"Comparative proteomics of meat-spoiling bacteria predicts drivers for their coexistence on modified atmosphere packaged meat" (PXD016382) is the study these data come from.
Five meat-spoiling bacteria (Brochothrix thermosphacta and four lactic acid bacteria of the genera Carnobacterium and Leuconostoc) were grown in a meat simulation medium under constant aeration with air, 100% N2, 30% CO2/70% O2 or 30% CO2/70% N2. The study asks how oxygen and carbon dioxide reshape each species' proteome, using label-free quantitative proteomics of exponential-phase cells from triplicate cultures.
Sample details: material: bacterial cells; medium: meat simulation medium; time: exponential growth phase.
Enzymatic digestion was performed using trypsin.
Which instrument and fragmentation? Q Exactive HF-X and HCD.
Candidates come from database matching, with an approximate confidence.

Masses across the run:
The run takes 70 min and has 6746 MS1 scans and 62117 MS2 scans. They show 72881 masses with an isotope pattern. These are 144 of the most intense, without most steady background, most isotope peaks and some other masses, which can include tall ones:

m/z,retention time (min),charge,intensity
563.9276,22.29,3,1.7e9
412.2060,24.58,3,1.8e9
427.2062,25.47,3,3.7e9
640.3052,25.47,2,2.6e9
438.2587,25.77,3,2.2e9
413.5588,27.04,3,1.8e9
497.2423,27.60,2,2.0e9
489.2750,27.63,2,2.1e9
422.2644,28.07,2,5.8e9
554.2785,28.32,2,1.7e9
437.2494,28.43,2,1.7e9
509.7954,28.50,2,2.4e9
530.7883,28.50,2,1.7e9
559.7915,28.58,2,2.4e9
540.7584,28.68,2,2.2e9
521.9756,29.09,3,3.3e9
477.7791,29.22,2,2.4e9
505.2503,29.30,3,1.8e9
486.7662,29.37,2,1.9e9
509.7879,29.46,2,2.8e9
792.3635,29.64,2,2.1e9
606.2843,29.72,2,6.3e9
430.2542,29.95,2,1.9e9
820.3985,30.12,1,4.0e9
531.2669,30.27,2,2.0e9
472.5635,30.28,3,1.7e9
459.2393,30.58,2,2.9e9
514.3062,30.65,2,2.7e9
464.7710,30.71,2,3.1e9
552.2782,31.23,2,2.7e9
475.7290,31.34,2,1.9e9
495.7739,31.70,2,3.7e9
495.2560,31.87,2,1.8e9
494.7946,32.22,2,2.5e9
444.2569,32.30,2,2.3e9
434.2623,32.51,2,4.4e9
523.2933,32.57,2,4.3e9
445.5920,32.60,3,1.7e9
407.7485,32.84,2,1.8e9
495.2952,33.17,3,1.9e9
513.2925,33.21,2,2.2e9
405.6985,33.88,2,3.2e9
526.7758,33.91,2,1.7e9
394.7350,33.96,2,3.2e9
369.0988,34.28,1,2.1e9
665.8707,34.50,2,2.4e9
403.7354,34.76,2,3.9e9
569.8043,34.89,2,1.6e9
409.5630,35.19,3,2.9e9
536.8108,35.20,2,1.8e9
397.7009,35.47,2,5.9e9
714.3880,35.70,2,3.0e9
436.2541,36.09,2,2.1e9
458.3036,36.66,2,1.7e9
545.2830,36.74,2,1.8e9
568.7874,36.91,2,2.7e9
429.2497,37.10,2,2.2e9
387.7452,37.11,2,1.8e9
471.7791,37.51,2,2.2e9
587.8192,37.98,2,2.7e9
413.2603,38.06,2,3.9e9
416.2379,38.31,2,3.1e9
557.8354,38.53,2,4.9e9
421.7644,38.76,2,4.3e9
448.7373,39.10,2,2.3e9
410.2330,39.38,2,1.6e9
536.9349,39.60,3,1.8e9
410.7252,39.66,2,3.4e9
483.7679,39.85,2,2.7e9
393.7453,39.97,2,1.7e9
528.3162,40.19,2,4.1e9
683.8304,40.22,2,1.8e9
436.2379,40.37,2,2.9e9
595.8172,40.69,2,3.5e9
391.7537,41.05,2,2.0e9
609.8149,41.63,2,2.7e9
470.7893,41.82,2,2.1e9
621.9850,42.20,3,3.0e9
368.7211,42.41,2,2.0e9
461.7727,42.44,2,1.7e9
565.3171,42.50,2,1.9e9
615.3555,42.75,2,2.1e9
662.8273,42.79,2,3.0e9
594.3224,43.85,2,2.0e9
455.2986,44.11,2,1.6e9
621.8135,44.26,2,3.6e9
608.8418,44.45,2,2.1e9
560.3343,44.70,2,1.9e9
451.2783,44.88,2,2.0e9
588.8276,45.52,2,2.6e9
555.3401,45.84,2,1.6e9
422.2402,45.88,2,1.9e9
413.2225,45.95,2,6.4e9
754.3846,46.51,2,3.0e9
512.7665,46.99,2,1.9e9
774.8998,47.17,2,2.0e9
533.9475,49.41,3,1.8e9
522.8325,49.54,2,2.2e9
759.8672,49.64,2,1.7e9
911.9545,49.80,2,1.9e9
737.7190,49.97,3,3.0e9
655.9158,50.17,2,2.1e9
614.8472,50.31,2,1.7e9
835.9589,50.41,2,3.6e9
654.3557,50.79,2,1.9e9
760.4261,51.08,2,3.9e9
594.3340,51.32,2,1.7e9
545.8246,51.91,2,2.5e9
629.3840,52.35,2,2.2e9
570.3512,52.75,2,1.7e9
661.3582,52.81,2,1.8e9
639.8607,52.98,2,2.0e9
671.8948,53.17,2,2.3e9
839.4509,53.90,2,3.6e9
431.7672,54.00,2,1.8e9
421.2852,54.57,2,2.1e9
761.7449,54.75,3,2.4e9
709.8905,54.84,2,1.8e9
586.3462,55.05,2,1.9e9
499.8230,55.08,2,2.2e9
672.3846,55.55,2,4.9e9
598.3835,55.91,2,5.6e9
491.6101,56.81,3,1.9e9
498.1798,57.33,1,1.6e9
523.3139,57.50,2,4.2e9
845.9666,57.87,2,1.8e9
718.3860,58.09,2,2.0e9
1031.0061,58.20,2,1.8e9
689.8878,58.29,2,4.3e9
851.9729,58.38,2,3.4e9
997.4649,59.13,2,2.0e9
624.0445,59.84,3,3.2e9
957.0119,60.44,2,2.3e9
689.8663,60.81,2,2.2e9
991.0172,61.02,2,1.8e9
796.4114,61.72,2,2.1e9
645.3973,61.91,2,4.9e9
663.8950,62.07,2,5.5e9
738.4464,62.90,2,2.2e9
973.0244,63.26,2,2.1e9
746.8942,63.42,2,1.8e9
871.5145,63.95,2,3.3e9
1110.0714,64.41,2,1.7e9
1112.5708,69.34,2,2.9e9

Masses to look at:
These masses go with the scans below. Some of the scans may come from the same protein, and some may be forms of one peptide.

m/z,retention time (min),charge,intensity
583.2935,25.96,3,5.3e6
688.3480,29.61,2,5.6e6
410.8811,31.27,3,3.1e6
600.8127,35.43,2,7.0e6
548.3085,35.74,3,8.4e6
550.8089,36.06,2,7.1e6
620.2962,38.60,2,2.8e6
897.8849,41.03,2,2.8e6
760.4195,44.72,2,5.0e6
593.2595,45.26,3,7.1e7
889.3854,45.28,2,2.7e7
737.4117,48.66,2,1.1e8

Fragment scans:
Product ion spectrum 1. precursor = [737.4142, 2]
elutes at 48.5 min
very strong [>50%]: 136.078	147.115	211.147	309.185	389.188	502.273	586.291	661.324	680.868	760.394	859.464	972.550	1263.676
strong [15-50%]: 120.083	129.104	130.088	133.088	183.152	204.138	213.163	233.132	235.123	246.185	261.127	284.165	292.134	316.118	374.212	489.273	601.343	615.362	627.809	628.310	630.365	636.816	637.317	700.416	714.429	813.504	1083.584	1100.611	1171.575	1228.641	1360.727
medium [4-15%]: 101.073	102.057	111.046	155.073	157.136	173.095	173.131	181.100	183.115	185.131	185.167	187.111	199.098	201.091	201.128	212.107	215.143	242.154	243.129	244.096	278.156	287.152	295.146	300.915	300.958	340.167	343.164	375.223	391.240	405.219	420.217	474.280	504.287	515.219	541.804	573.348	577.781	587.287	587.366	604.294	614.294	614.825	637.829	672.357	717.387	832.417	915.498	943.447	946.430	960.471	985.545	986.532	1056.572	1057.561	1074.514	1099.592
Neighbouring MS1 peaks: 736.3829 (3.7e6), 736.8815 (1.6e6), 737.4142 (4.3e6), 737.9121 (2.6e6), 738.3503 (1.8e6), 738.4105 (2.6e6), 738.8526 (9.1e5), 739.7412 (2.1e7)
Shortlist:
- IPYQLVVGDNEVK	99%
From: Threonine--tRNA ligase (thrS, A0A2R7ZZW9)
What each peak is: 147.115 y1, 246.185 y2, 489.273 y4, 661.324 y6, 760.394 y7, 859.464 y8, 972.550 y9, 1100.611 y10, 1263.676 y11, 1360.727 y12, 680.868 y12²⁺, 211.147 b2, 374.212 b3, 502.273 b4, 615.362 b5, 714.429 b6, 813.504 b7, 985.545 b9, 1099.592 b10, 1228.641 b11, 129.104 y1-H2O, 130.088 y1-NH3, 586.291 y5-H2O, 1083.584 y10-NH3, 541.804 y10-H2O²⁺, 672.357 y12-NH3²⁺, 183.152 a2, 474.280 a4, 587.366 a5, 185.167 int LV-CO, 213.163 int LV, 233.132 int PY-CO, 242.154 int QL, 244.096 int NE, 261.127 int PY, 292.134 int YQ, 343.164 int NEV, 389.188 int PYQ, 405.219 int YQL, 504.287 int YQLV, 601.343 int PYQLV, 700.416 int PYQLVV, 101.073 imm. Q, 102.057 imm. E, 136.078 imm. Y

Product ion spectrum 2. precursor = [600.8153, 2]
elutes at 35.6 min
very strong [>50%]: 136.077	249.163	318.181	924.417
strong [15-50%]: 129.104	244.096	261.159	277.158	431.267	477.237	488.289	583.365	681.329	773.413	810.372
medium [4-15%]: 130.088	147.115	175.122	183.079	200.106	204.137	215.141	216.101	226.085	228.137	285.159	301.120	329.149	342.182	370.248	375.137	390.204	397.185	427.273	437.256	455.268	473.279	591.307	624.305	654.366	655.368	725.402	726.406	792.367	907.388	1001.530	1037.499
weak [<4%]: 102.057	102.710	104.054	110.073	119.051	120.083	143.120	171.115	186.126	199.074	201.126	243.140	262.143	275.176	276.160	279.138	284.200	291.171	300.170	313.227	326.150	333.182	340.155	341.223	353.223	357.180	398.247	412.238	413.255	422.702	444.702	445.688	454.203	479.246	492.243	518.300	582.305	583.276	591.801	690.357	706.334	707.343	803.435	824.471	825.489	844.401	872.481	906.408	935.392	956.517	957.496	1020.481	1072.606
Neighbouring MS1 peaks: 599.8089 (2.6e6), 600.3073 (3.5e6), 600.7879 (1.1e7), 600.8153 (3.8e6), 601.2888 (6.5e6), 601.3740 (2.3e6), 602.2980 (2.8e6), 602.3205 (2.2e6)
Shortlist:
- AQEVPALSEEK	90%
From: Peptidase (CKN69_02915, A0A7Z8CZN2)
What each peak is: 147.115 y1, 276.160 y2, 773.413 y7, 872.481 y8, 1001.530 y9, 200.106 b2, 329.149 b3, 129.104 y1-H2O, 130.088 y1-NH3, 183.079 b2-NH3, 1037.499 b10-NH3, 102.057 imm. E
Probable co-eluting peptide: YLNEGFSGGEK/2 at m/z 600.79, with 277.158 b2, 333.182 y3, 390.204 y4, 477.237 y5, 624.305 y6, 681.329 y7, 810.372 y8, 924.417 y9

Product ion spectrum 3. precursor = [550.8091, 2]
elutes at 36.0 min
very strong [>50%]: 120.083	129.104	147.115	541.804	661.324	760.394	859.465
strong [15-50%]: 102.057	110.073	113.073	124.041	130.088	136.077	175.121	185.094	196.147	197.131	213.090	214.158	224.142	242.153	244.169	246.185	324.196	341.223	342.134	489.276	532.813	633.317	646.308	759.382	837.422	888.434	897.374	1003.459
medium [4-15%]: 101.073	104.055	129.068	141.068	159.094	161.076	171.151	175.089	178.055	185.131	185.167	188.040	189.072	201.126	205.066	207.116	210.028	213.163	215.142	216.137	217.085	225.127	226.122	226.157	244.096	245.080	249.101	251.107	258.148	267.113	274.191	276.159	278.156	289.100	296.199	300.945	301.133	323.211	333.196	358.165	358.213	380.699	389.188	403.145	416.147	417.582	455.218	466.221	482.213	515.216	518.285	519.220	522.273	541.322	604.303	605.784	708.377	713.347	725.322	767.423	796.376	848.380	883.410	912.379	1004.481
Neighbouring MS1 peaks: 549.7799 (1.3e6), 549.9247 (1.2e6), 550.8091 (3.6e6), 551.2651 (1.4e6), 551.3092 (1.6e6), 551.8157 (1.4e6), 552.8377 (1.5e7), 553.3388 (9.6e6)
Relative to scan 1, this peptide measures about 373.21 Da lighter. Shared peaks include scan 1's y1, y2, y4, y6, y7 and y8. Shifted by that mass: that scan's b5 to 242.153 (b2 here), b6 to 341.223 (b3 here).
Shortlist:
- QLVVGDNEVK	99%
From: Threonine--tRNA ligase (thrS, A0A2R7ZZW9)
What each peak is: 147.115 y1, 246.185 y2, 489.276 y4, 604.303 y5, 661.324 y6, 760.394 y7, 380.699 y7²⁺, 859.465 y8, 242.153 b2, 341.223 b3, 129.104 y1-H2O, 130.088 y1-NH3, 224.142 b2-H2O, 225.127 b2-NH3, 323.211 b3-H2O, 324.196 b3-NH3, 708.377 b7-H2O, 837.422 b8-H2O, 101.073 a1, 214.158 a2, 541.804 p-H2O²⁺, 416.147 int GDNE, 102.057 imm. E

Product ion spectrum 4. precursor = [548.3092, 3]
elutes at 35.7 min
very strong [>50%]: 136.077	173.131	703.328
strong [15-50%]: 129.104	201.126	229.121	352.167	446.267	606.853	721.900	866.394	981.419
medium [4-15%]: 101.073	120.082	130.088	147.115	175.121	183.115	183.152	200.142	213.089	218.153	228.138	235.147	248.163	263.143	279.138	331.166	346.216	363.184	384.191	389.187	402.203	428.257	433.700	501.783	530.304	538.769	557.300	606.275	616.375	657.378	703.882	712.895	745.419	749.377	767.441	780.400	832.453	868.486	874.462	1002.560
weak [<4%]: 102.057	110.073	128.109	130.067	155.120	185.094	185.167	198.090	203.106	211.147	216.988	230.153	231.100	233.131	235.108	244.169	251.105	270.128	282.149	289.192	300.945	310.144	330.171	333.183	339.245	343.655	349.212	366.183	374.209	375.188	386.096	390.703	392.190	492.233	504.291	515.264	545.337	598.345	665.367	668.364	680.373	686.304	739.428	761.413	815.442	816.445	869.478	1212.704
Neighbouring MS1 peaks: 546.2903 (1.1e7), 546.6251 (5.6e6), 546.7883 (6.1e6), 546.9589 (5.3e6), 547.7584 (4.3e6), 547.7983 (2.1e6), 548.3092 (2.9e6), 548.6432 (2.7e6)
Shortlist:
- TVETPIKEEAVPTTK	99%
From: Peptidase (CKN69_02915, A0A7Z8CZN2)
What each peak is: 147.115 y1, 248.163 y2, 349.212 y3, 446.267 y4, 545.337 y5, 616.375 y6, 745.419 y7, 874.462 y8, 1002.560 y9, 501.783 y9²⁺, 1212.704 y11, 606.853 y11²⁺, 657.378 y12²⁺, 721.900 y13²⁺, 201.126 b2, 330.171 b3, 129.104 y1-H2O, 130.088 y1-NH3, 230.153 y2-H2O, 428.257 y4-H2O, 598.345 y11-NH3²⁺, 712.895 y13-H2O²⁺, 183.115 b2-H2O, 173.131 a2, 339.245 int PIK, 102.057 imm. E

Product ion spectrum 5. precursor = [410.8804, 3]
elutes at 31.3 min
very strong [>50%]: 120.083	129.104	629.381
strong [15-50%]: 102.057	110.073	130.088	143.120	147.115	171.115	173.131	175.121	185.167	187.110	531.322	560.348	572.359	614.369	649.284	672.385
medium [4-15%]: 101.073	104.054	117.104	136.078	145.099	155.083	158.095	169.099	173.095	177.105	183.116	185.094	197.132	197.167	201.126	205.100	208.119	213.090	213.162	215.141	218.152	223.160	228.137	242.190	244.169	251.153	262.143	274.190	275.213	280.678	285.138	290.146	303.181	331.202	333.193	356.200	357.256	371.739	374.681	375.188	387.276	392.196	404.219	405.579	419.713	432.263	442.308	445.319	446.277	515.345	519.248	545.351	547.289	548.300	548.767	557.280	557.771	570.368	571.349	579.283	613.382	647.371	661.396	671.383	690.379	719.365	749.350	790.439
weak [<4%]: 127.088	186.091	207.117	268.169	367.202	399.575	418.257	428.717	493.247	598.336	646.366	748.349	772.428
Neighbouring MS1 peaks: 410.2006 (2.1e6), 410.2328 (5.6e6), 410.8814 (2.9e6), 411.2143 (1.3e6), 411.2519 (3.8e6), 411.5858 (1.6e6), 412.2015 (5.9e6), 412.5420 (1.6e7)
Shortlist:
- VQFHTVDAADK	90%
From: Peptidase (CKN69_02915, A0A7Z8CZN2)
What each peak is: 147.115 y1, 262.143 y2, 404.219 y4, 519.248 y5, 719.365 y7, 428.717 y8²⁺, 228.137 b2, 129.104 y1-H2O, 130.088 y1-NH3, 419.713 y8-H2O²⁺, 493.247 y9-H2O²⁺, 557.280 y10-H2O²⁺, 557.771 y10-NH3²⁺, 101.073 imm. Q, 110.073 imm. H, 120.083 imm. F
Probable co-eluting peptide: KISIETDGLKK/3 at m/z 411.25, with 242.190 b2, 275.213 y2, 442.308 b4, 445.319 y4, 560.348 y5, 571.349 b5, 661.396 y6, 790.439 y7

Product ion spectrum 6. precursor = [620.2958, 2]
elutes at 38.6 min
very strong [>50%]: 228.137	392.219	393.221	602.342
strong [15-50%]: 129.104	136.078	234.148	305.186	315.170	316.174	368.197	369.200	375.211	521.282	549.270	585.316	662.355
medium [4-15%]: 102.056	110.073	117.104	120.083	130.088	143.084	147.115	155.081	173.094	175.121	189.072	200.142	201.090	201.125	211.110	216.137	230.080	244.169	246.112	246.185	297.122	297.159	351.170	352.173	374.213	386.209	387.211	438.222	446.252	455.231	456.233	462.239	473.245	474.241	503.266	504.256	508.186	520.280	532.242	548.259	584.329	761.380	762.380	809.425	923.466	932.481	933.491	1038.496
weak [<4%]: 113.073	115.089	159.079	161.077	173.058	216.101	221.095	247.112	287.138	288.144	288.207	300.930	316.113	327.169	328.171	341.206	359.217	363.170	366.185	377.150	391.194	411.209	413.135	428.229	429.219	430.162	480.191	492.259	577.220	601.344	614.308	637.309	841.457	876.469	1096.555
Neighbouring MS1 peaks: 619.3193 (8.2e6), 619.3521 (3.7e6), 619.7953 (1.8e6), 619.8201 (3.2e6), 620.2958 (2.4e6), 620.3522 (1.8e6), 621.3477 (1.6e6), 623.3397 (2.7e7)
Shortlist:
- AEDNFISATDR at M+1	99%
From: Peptidase (CKN69_02915, A0A7Z8CZN2)
What each peak is: 175.121 y1, 391.194 y3, 462.239 y4, 549.270 y5, 662.355 y6, 809.425 y7, 923.466 y8, 1038.496 y9, 201.090 b2, 430.162 b4, 532.242 y5-NH3, 413.135 b4-NH3, 173.094 a2, 102.056 imm. E, 120.083 imm. F

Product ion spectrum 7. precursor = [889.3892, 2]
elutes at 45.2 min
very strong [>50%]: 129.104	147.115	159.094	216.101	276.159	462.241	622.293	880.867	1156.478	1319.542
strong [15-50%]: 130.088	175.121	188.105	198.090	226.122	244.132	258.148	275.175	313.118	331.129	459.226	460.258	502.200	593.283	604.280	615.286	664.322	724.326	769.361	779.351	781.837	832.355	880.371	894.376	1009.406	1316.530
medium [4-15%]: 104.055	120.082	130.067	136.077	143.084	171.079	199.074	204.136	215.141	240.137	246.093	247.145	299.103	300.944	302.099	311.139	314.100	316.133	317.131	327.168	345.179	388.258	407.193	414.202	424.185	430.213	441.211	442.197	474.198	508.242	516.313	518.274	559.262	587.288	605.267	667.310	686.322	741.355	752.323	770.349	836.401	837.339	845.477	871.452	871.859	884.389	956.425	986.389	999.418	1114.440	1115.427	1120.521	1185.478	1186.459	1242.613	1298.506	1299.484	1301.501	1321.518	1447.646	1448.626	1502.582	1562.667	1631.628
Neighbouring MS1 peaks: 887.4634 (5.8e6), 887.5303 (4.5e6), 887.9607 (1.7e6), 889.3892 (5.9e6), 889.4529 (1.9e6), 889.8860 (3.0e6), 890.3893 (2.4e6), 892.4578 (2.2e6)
Shortlist:
- NTDKYFDDDAMWEK	99%
From: Threonine--tRNA ligase (thrS, A0A2R7ZZW9)
What each peak is: 147.115 y1, 276.159 y2, 462.241 y3, 593.283 y4, 664.322 y5, 779.351 y6, 894.376 y7, 1009.406 y8, 1156.478 y9, 1319.542 y10, 1447.646 y11, 724.326 y11²⁺, 1562.667 y12, 781.837 y12²⁺, 832.355 y13²⁺, 216.101 b2, 331.129 b3, 459.226 b4, 622.293 b5, 769.361 b6, 884.389 b7, 999.418 b8, 1114.440 b9, 1185.478 b10, 1316.530 b11, 129.104 y1-H2O, 130.088 y1-NH3, 258.148 y2-H2O, 198.090 b2-H2O, 199.074 b2-NH3, 313.118 b3-H2O, 314.100 b3-NH3, 441.211 b4-H2O, 442.197 b4-NH3, 604.280 b5-H2O, 605.267 b5-NH3, 1298.506 b11-H2O, 188.105 a2, 880.371 p-H2O²⁺, 880.867 p-NH3²⁺, 244.132 int DK, 316.133 int WE, 327.168 int TDK-H2O, 345.179 int TDK, 104.055 imm. M, 120.082 imm. F, 136.077 imm. Y, 159.094 imm. W

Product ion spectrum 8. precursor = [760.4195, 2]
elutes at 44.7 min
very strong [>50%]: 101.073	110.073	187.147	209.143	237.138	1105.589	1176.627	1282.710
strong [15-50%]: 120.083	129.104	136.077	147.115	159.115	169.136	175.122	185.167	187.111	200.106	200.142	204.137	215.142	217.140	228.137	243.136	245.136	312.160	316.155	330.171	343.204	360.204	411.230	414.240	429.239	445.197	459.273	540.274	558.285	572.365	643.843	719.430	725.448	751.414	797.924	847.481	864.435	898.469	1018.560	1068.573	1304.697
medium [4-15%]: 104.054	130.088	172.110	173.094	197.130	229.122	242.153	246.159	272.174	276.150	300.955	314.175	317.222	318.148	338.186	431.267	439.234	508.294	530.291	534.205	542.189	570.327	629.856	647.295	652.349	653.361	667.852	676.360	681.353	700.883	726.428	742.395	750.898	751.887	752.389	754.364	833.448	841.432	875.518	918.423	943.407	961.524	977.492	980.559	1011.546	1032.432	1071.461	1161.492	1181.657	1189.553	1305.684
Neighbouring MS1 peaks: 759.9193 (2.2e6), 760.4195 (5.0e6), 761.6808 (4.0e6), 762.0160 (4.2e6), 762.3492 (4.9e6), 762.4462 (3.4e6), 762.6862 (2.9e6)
Shortlist:
- TLQASGNQFLVNAR at M+1	99%
From: Peptidase (CKN69_02915, A0A7Z8CZN2)
What each peak is: 175.122 y1, 246.159 y2, 360.204 y3, 459.273 y4, 572.365 y5, 719.430 y6, 1018.560 y9, 1105.589 y10, 1176.627 y11, 1304.697 y12, 215.142 b2, 343.204 b3, 414.240 b4, 643.843 y12-H2O²⁺, 700.883 y13-NH3²⁺, 197.130 b2-H2O, 187.147 a2, 101.073 imm. Q, 120.083 imm. F

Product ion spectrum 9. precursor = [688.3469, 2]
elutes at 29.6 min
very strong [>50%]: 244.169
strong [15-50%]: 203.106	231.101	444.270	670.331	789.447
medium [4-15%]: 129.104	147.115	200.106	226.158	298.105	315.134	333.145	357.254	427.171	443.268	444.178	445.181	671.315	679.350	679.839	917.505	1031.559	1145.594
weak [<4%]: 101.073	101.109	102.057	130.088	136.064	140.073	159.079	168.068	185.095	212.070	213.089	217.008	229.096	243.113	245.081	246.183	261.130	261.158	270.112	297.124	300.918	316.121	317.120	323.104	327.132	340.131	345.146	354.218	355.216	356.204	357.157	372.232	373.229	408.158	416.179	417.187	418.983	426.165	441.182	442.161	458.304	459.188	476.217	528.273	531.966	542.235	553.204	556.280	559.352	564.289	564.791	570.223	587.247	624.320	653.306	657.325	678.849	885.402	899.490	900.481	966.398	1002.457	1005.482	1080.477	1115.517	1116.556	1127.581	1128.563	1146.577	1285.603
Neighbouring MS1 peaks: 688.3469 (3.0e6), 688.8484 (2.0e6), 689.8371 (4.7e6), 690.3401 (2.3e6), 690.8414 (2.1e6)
Shortlist:
- TENNQTETTLPK	99%
From: Peptidase (CKN69_02915, A0A7Z8CZN2)
What each peak is: 147.115 y1, 244.169 y2, 357.254 y3, 458.304 y4, 559.352 y5, 789.447 y7, 917.505 y8, 1031.559 y9, 1145.594 y10, 231.101 b2, 345.146 b3, 459.188 b4, 587.247 b5, 129.104 y1-H2O, 130.088 y1-NH3, 226.158 y2-H2O, 899.490 y8-H2O, 900.481 y8-NH3, 1127.581 y10-H2O, 1128.563 y10-NH3, 564.791 y10-NH3²⁺, 213.089 b2-H2O, 327.132 b3-H2O, 441.182 b4-H2O, 442.161 b4-NH3, 570.223 b5-NH3, 203.106 a2, 679.839 p-NH3²⁺, 229.096 int NN, 243.113 int NQ, 357.157 int NNQ, 101.073 imm. Q, 101.109 imm. K, 102.057 imm. E

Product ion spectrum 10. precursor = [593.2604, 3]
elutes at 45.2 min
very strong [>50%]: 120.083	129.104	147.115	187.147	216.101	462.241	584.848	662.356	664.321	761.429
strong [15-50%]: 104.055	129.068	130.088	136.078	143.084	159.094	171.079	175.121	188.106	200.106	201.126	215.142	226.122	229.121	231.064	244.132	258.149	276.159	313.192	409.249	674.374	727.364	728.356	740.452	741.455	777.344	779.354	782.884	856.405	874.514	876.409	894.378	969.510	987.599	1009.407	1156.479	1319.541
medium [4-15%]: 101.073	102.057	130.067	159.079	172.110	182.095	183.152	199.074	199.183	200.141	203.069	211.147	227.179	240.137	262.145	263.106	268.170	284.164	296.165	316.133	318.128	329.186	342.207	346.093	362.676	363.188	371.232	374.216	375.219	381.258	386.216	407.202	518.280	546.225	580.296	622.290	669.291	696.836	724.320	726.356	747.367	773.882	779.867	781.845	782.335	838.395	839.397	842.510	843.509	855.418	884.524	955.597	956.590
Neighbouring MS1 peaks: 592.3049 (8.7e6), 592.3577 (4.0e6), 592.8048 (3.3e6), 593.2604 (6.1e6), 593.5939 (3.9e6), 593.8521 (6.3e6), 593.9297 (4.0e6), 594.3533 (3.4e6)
Same neutral mass as scan 7, in a different charge state and at about the same time. The peaks in common include scan 7's y5, y6, y7, y8, y9, y10, y11²⁺ and y12²⁺.
Shortlist:
- NTDKYFDDDAMWEK	99%
From: Threonine--tRNA ligase (thrS, A0A2R7ZZW9)
What each peak is: 147.115 y1, 276.159 y2, 462.241 y3, 664.321 y5, 779.354 y6, 894.378 y7, 1009.407 y8, 1156.479 y9, 1319.541 y10, 724.320 y11²⁺, 781.845 y12²⁺, 216.101 b2, 622.290 b5, 129.104 y1-H2O, 130.088 y1-NH3, 258.149 y2-H2O, 199.074 b2-NH3, 188.106 a2, 346.093 int DDD, 102.057 imm. E, 104.055 imm. M, 120.083 imm. F, 136.078 imm. Y, 159.094 imm. W
Probable co-eluting peptide: QALLVGSEITR/2 at m/z 593.85, with 175.121 y1, 200.106 b2, 313.192 b3, 662.356 y6, 761.429 y7, 874.514 y8, 987.599 y9

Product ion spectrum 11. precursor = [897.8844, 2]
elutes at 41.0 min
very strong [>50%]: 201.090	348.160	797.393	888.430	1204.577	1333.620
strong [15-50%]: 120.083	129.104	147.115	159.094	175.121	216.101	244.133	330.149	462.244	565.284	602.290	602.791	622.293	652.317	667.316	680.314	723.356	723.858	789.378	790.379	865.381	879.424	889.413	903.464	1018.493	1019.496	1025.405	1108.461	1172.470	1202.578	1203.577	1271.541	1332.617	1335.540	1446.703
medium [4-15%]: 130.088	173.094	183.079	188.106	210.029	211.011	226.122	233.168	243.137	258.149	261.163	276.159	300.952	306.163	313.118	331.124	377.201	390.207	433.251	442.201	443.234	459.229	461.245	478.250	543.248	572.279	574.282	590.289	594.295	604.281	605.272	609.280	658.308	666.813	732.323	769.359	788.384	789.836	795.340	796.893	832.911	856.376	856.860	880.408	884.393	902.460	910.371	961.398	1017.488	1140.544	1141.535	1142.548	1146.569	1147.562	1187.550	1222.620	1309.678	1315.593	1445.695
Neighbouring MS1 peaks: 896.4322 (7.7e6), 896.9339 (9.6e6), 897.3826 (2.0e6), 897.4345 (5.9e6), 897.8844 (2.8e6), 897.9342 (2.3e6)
Shortlist:
- NTDKYFDDDAM(ox)WEK at M+1	98%
From: Threonine--tRNA ligase (thrS, A0A2R7ZZW9)
What each peak is: 147.115 y1, 276.159 y2, 462.244 y3, 609.280 y4, 680.314 y5, 795.340 y6, 910.371 y7, 1025.405 y8, 1172.470 y9, 1335.540 y10, 732.323 y11²⁺, 789.836 y12²⁺, 216.101 b2, 331.124 b3, 459.229 b4, 622.293 b5, 769.359 b6, 884.393 b7, 129.104 y1-H2O, 130.088 y1-NH3, 258.149 y2-H2O, 961.398 y8-CH4SO, 1271.541 y10-CH4SO, 313.118 b3-H2O, 442.201 b4-NH3, 604.281 b5-H2O, 605.272 b5-NH3, 188.106 a2, 594.295 a5, 865.381 p-CH4SO²⁺, 120.083 imm. F, 159.094 imm. W

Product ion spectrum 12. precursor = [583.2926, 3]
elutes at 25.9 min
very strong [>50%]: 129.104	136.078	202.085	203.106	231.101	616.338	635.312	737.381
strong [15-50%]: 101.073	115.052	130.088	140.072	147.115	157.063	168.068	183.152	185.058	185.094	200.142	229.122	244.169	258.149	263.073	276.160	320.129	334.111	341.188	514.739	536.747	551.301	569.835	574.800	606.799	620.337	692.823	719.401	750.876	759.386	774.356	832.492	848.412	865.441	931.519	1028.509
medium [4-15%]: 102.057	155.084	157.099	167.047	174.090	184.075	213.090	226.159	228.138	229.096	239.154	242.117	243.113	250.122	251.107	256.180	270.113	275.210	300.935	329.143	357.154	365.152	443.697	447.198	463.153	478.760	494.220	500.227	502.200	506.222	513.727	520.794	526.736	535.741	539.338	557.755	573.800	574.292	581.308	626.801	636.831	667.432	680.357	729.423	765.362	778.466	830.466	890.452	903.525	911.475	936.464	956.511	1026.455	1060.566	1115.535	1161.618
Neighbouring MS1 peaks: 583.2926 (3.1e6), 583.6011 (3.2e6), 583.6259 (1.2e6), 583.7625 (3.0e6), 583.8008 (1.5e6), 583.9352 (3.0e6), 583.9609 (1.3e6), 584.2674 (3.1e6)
Compared with scan 9, the neutral mass is about 372.18 Da heavier. Shared peaks include that scan's b2 and y1. Shifted by that mass: that scan's y2 to 616.338 (y5 here), y3 to 729.423 (y6 here), y4 to 830.466 (y7 here), y5 to 931.519 (y8 here), y7 to 1161.618 (y10 here).
Shortlist:
- TENNQTETTLPKDEK	99%
From: Peptidase (CKN69_02915, A0A7Z8CZN2)
What each peak is: 147.115 y1, 276.160 y2, 616.338 y5, 729.423 y6, 830.466 y7, 931.519 y8, 1060.566 y9, 1161.618 y10, 581.308 y10²⁺, 759.386 y13²⁺, 231.101 b2, 129.104 y1-H2O, 130.088 y1-NH3, 258.149 y2-H2O, 636.831 y11-NH3²⁺, 750.876 y13-NH3²⁺, 213.090 b2-H2O, 203.106 a2, 341.188 int PKD, 357.154 int NNQ, 101.073 imm. Q, 102.057 imm. E
Probable co-eluting peptide: M(ox)DALVESEKK/2 at m/z 583.30, with 263.073 b2, 275.210 y2, 334.111 b3, 447.198 b4, 620.337 y5, 719.401 y6, 832.492 y7, 903.525 y8

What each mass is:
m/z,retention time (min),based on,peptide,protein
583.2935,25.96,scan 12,TENNQTETTLPKDEK,Peptidase (A0A7Z8CZN2)
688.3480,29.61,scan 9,TENNQTETTLPK,Peptidase (A0A7Z8CZN2)
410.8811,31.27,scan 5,VQFHTVDAADK,Peptidase (A0A7Z8CZN2)
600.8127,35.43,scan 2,AQEVPALSEEK,Peptidase (A0A7Z8CZN2)
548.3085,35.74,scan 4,TVETPIKEEAVPTTK,Peptidase (A0A7Z8CZN2)
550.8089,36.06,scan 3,QLVVGDNEVK,thrS
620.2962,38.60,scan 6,AEDNFISATDR at M+1,Peptidase (A0A7Z8CZN2)
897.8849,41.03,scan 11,NTDKYFDDDAM(ox)WEK at M+1,thrS
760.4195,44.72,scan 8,TLQASGNQFLVNAR at M+1,Peptidase (A0A7Z8CZN2)
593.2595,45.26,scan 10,NTDKYFDDDAMWEK,thrS
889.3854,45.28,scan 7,NTDKYFDDDAMWEK,thrS
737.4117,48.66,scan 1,IPYQLVVGDNEVK,thrS

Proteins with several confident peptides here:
- Scans 1, 3, 7, 10 and 11: 3 peptides of Threonine--tRNA ligase (thrS, A0A2R7ZZW9). These scans cover residues 429-442 and 598-610 of its 645 residues.
- Scans 2, 4, 5, 6, 8, 9 and 12: 7 peptides of Peptidase (CKN69_02915, A0A7Z8CZN2). These scans cover residues 49-89, 657-670, 937-947 and 1192-1202 of its 1351 residues.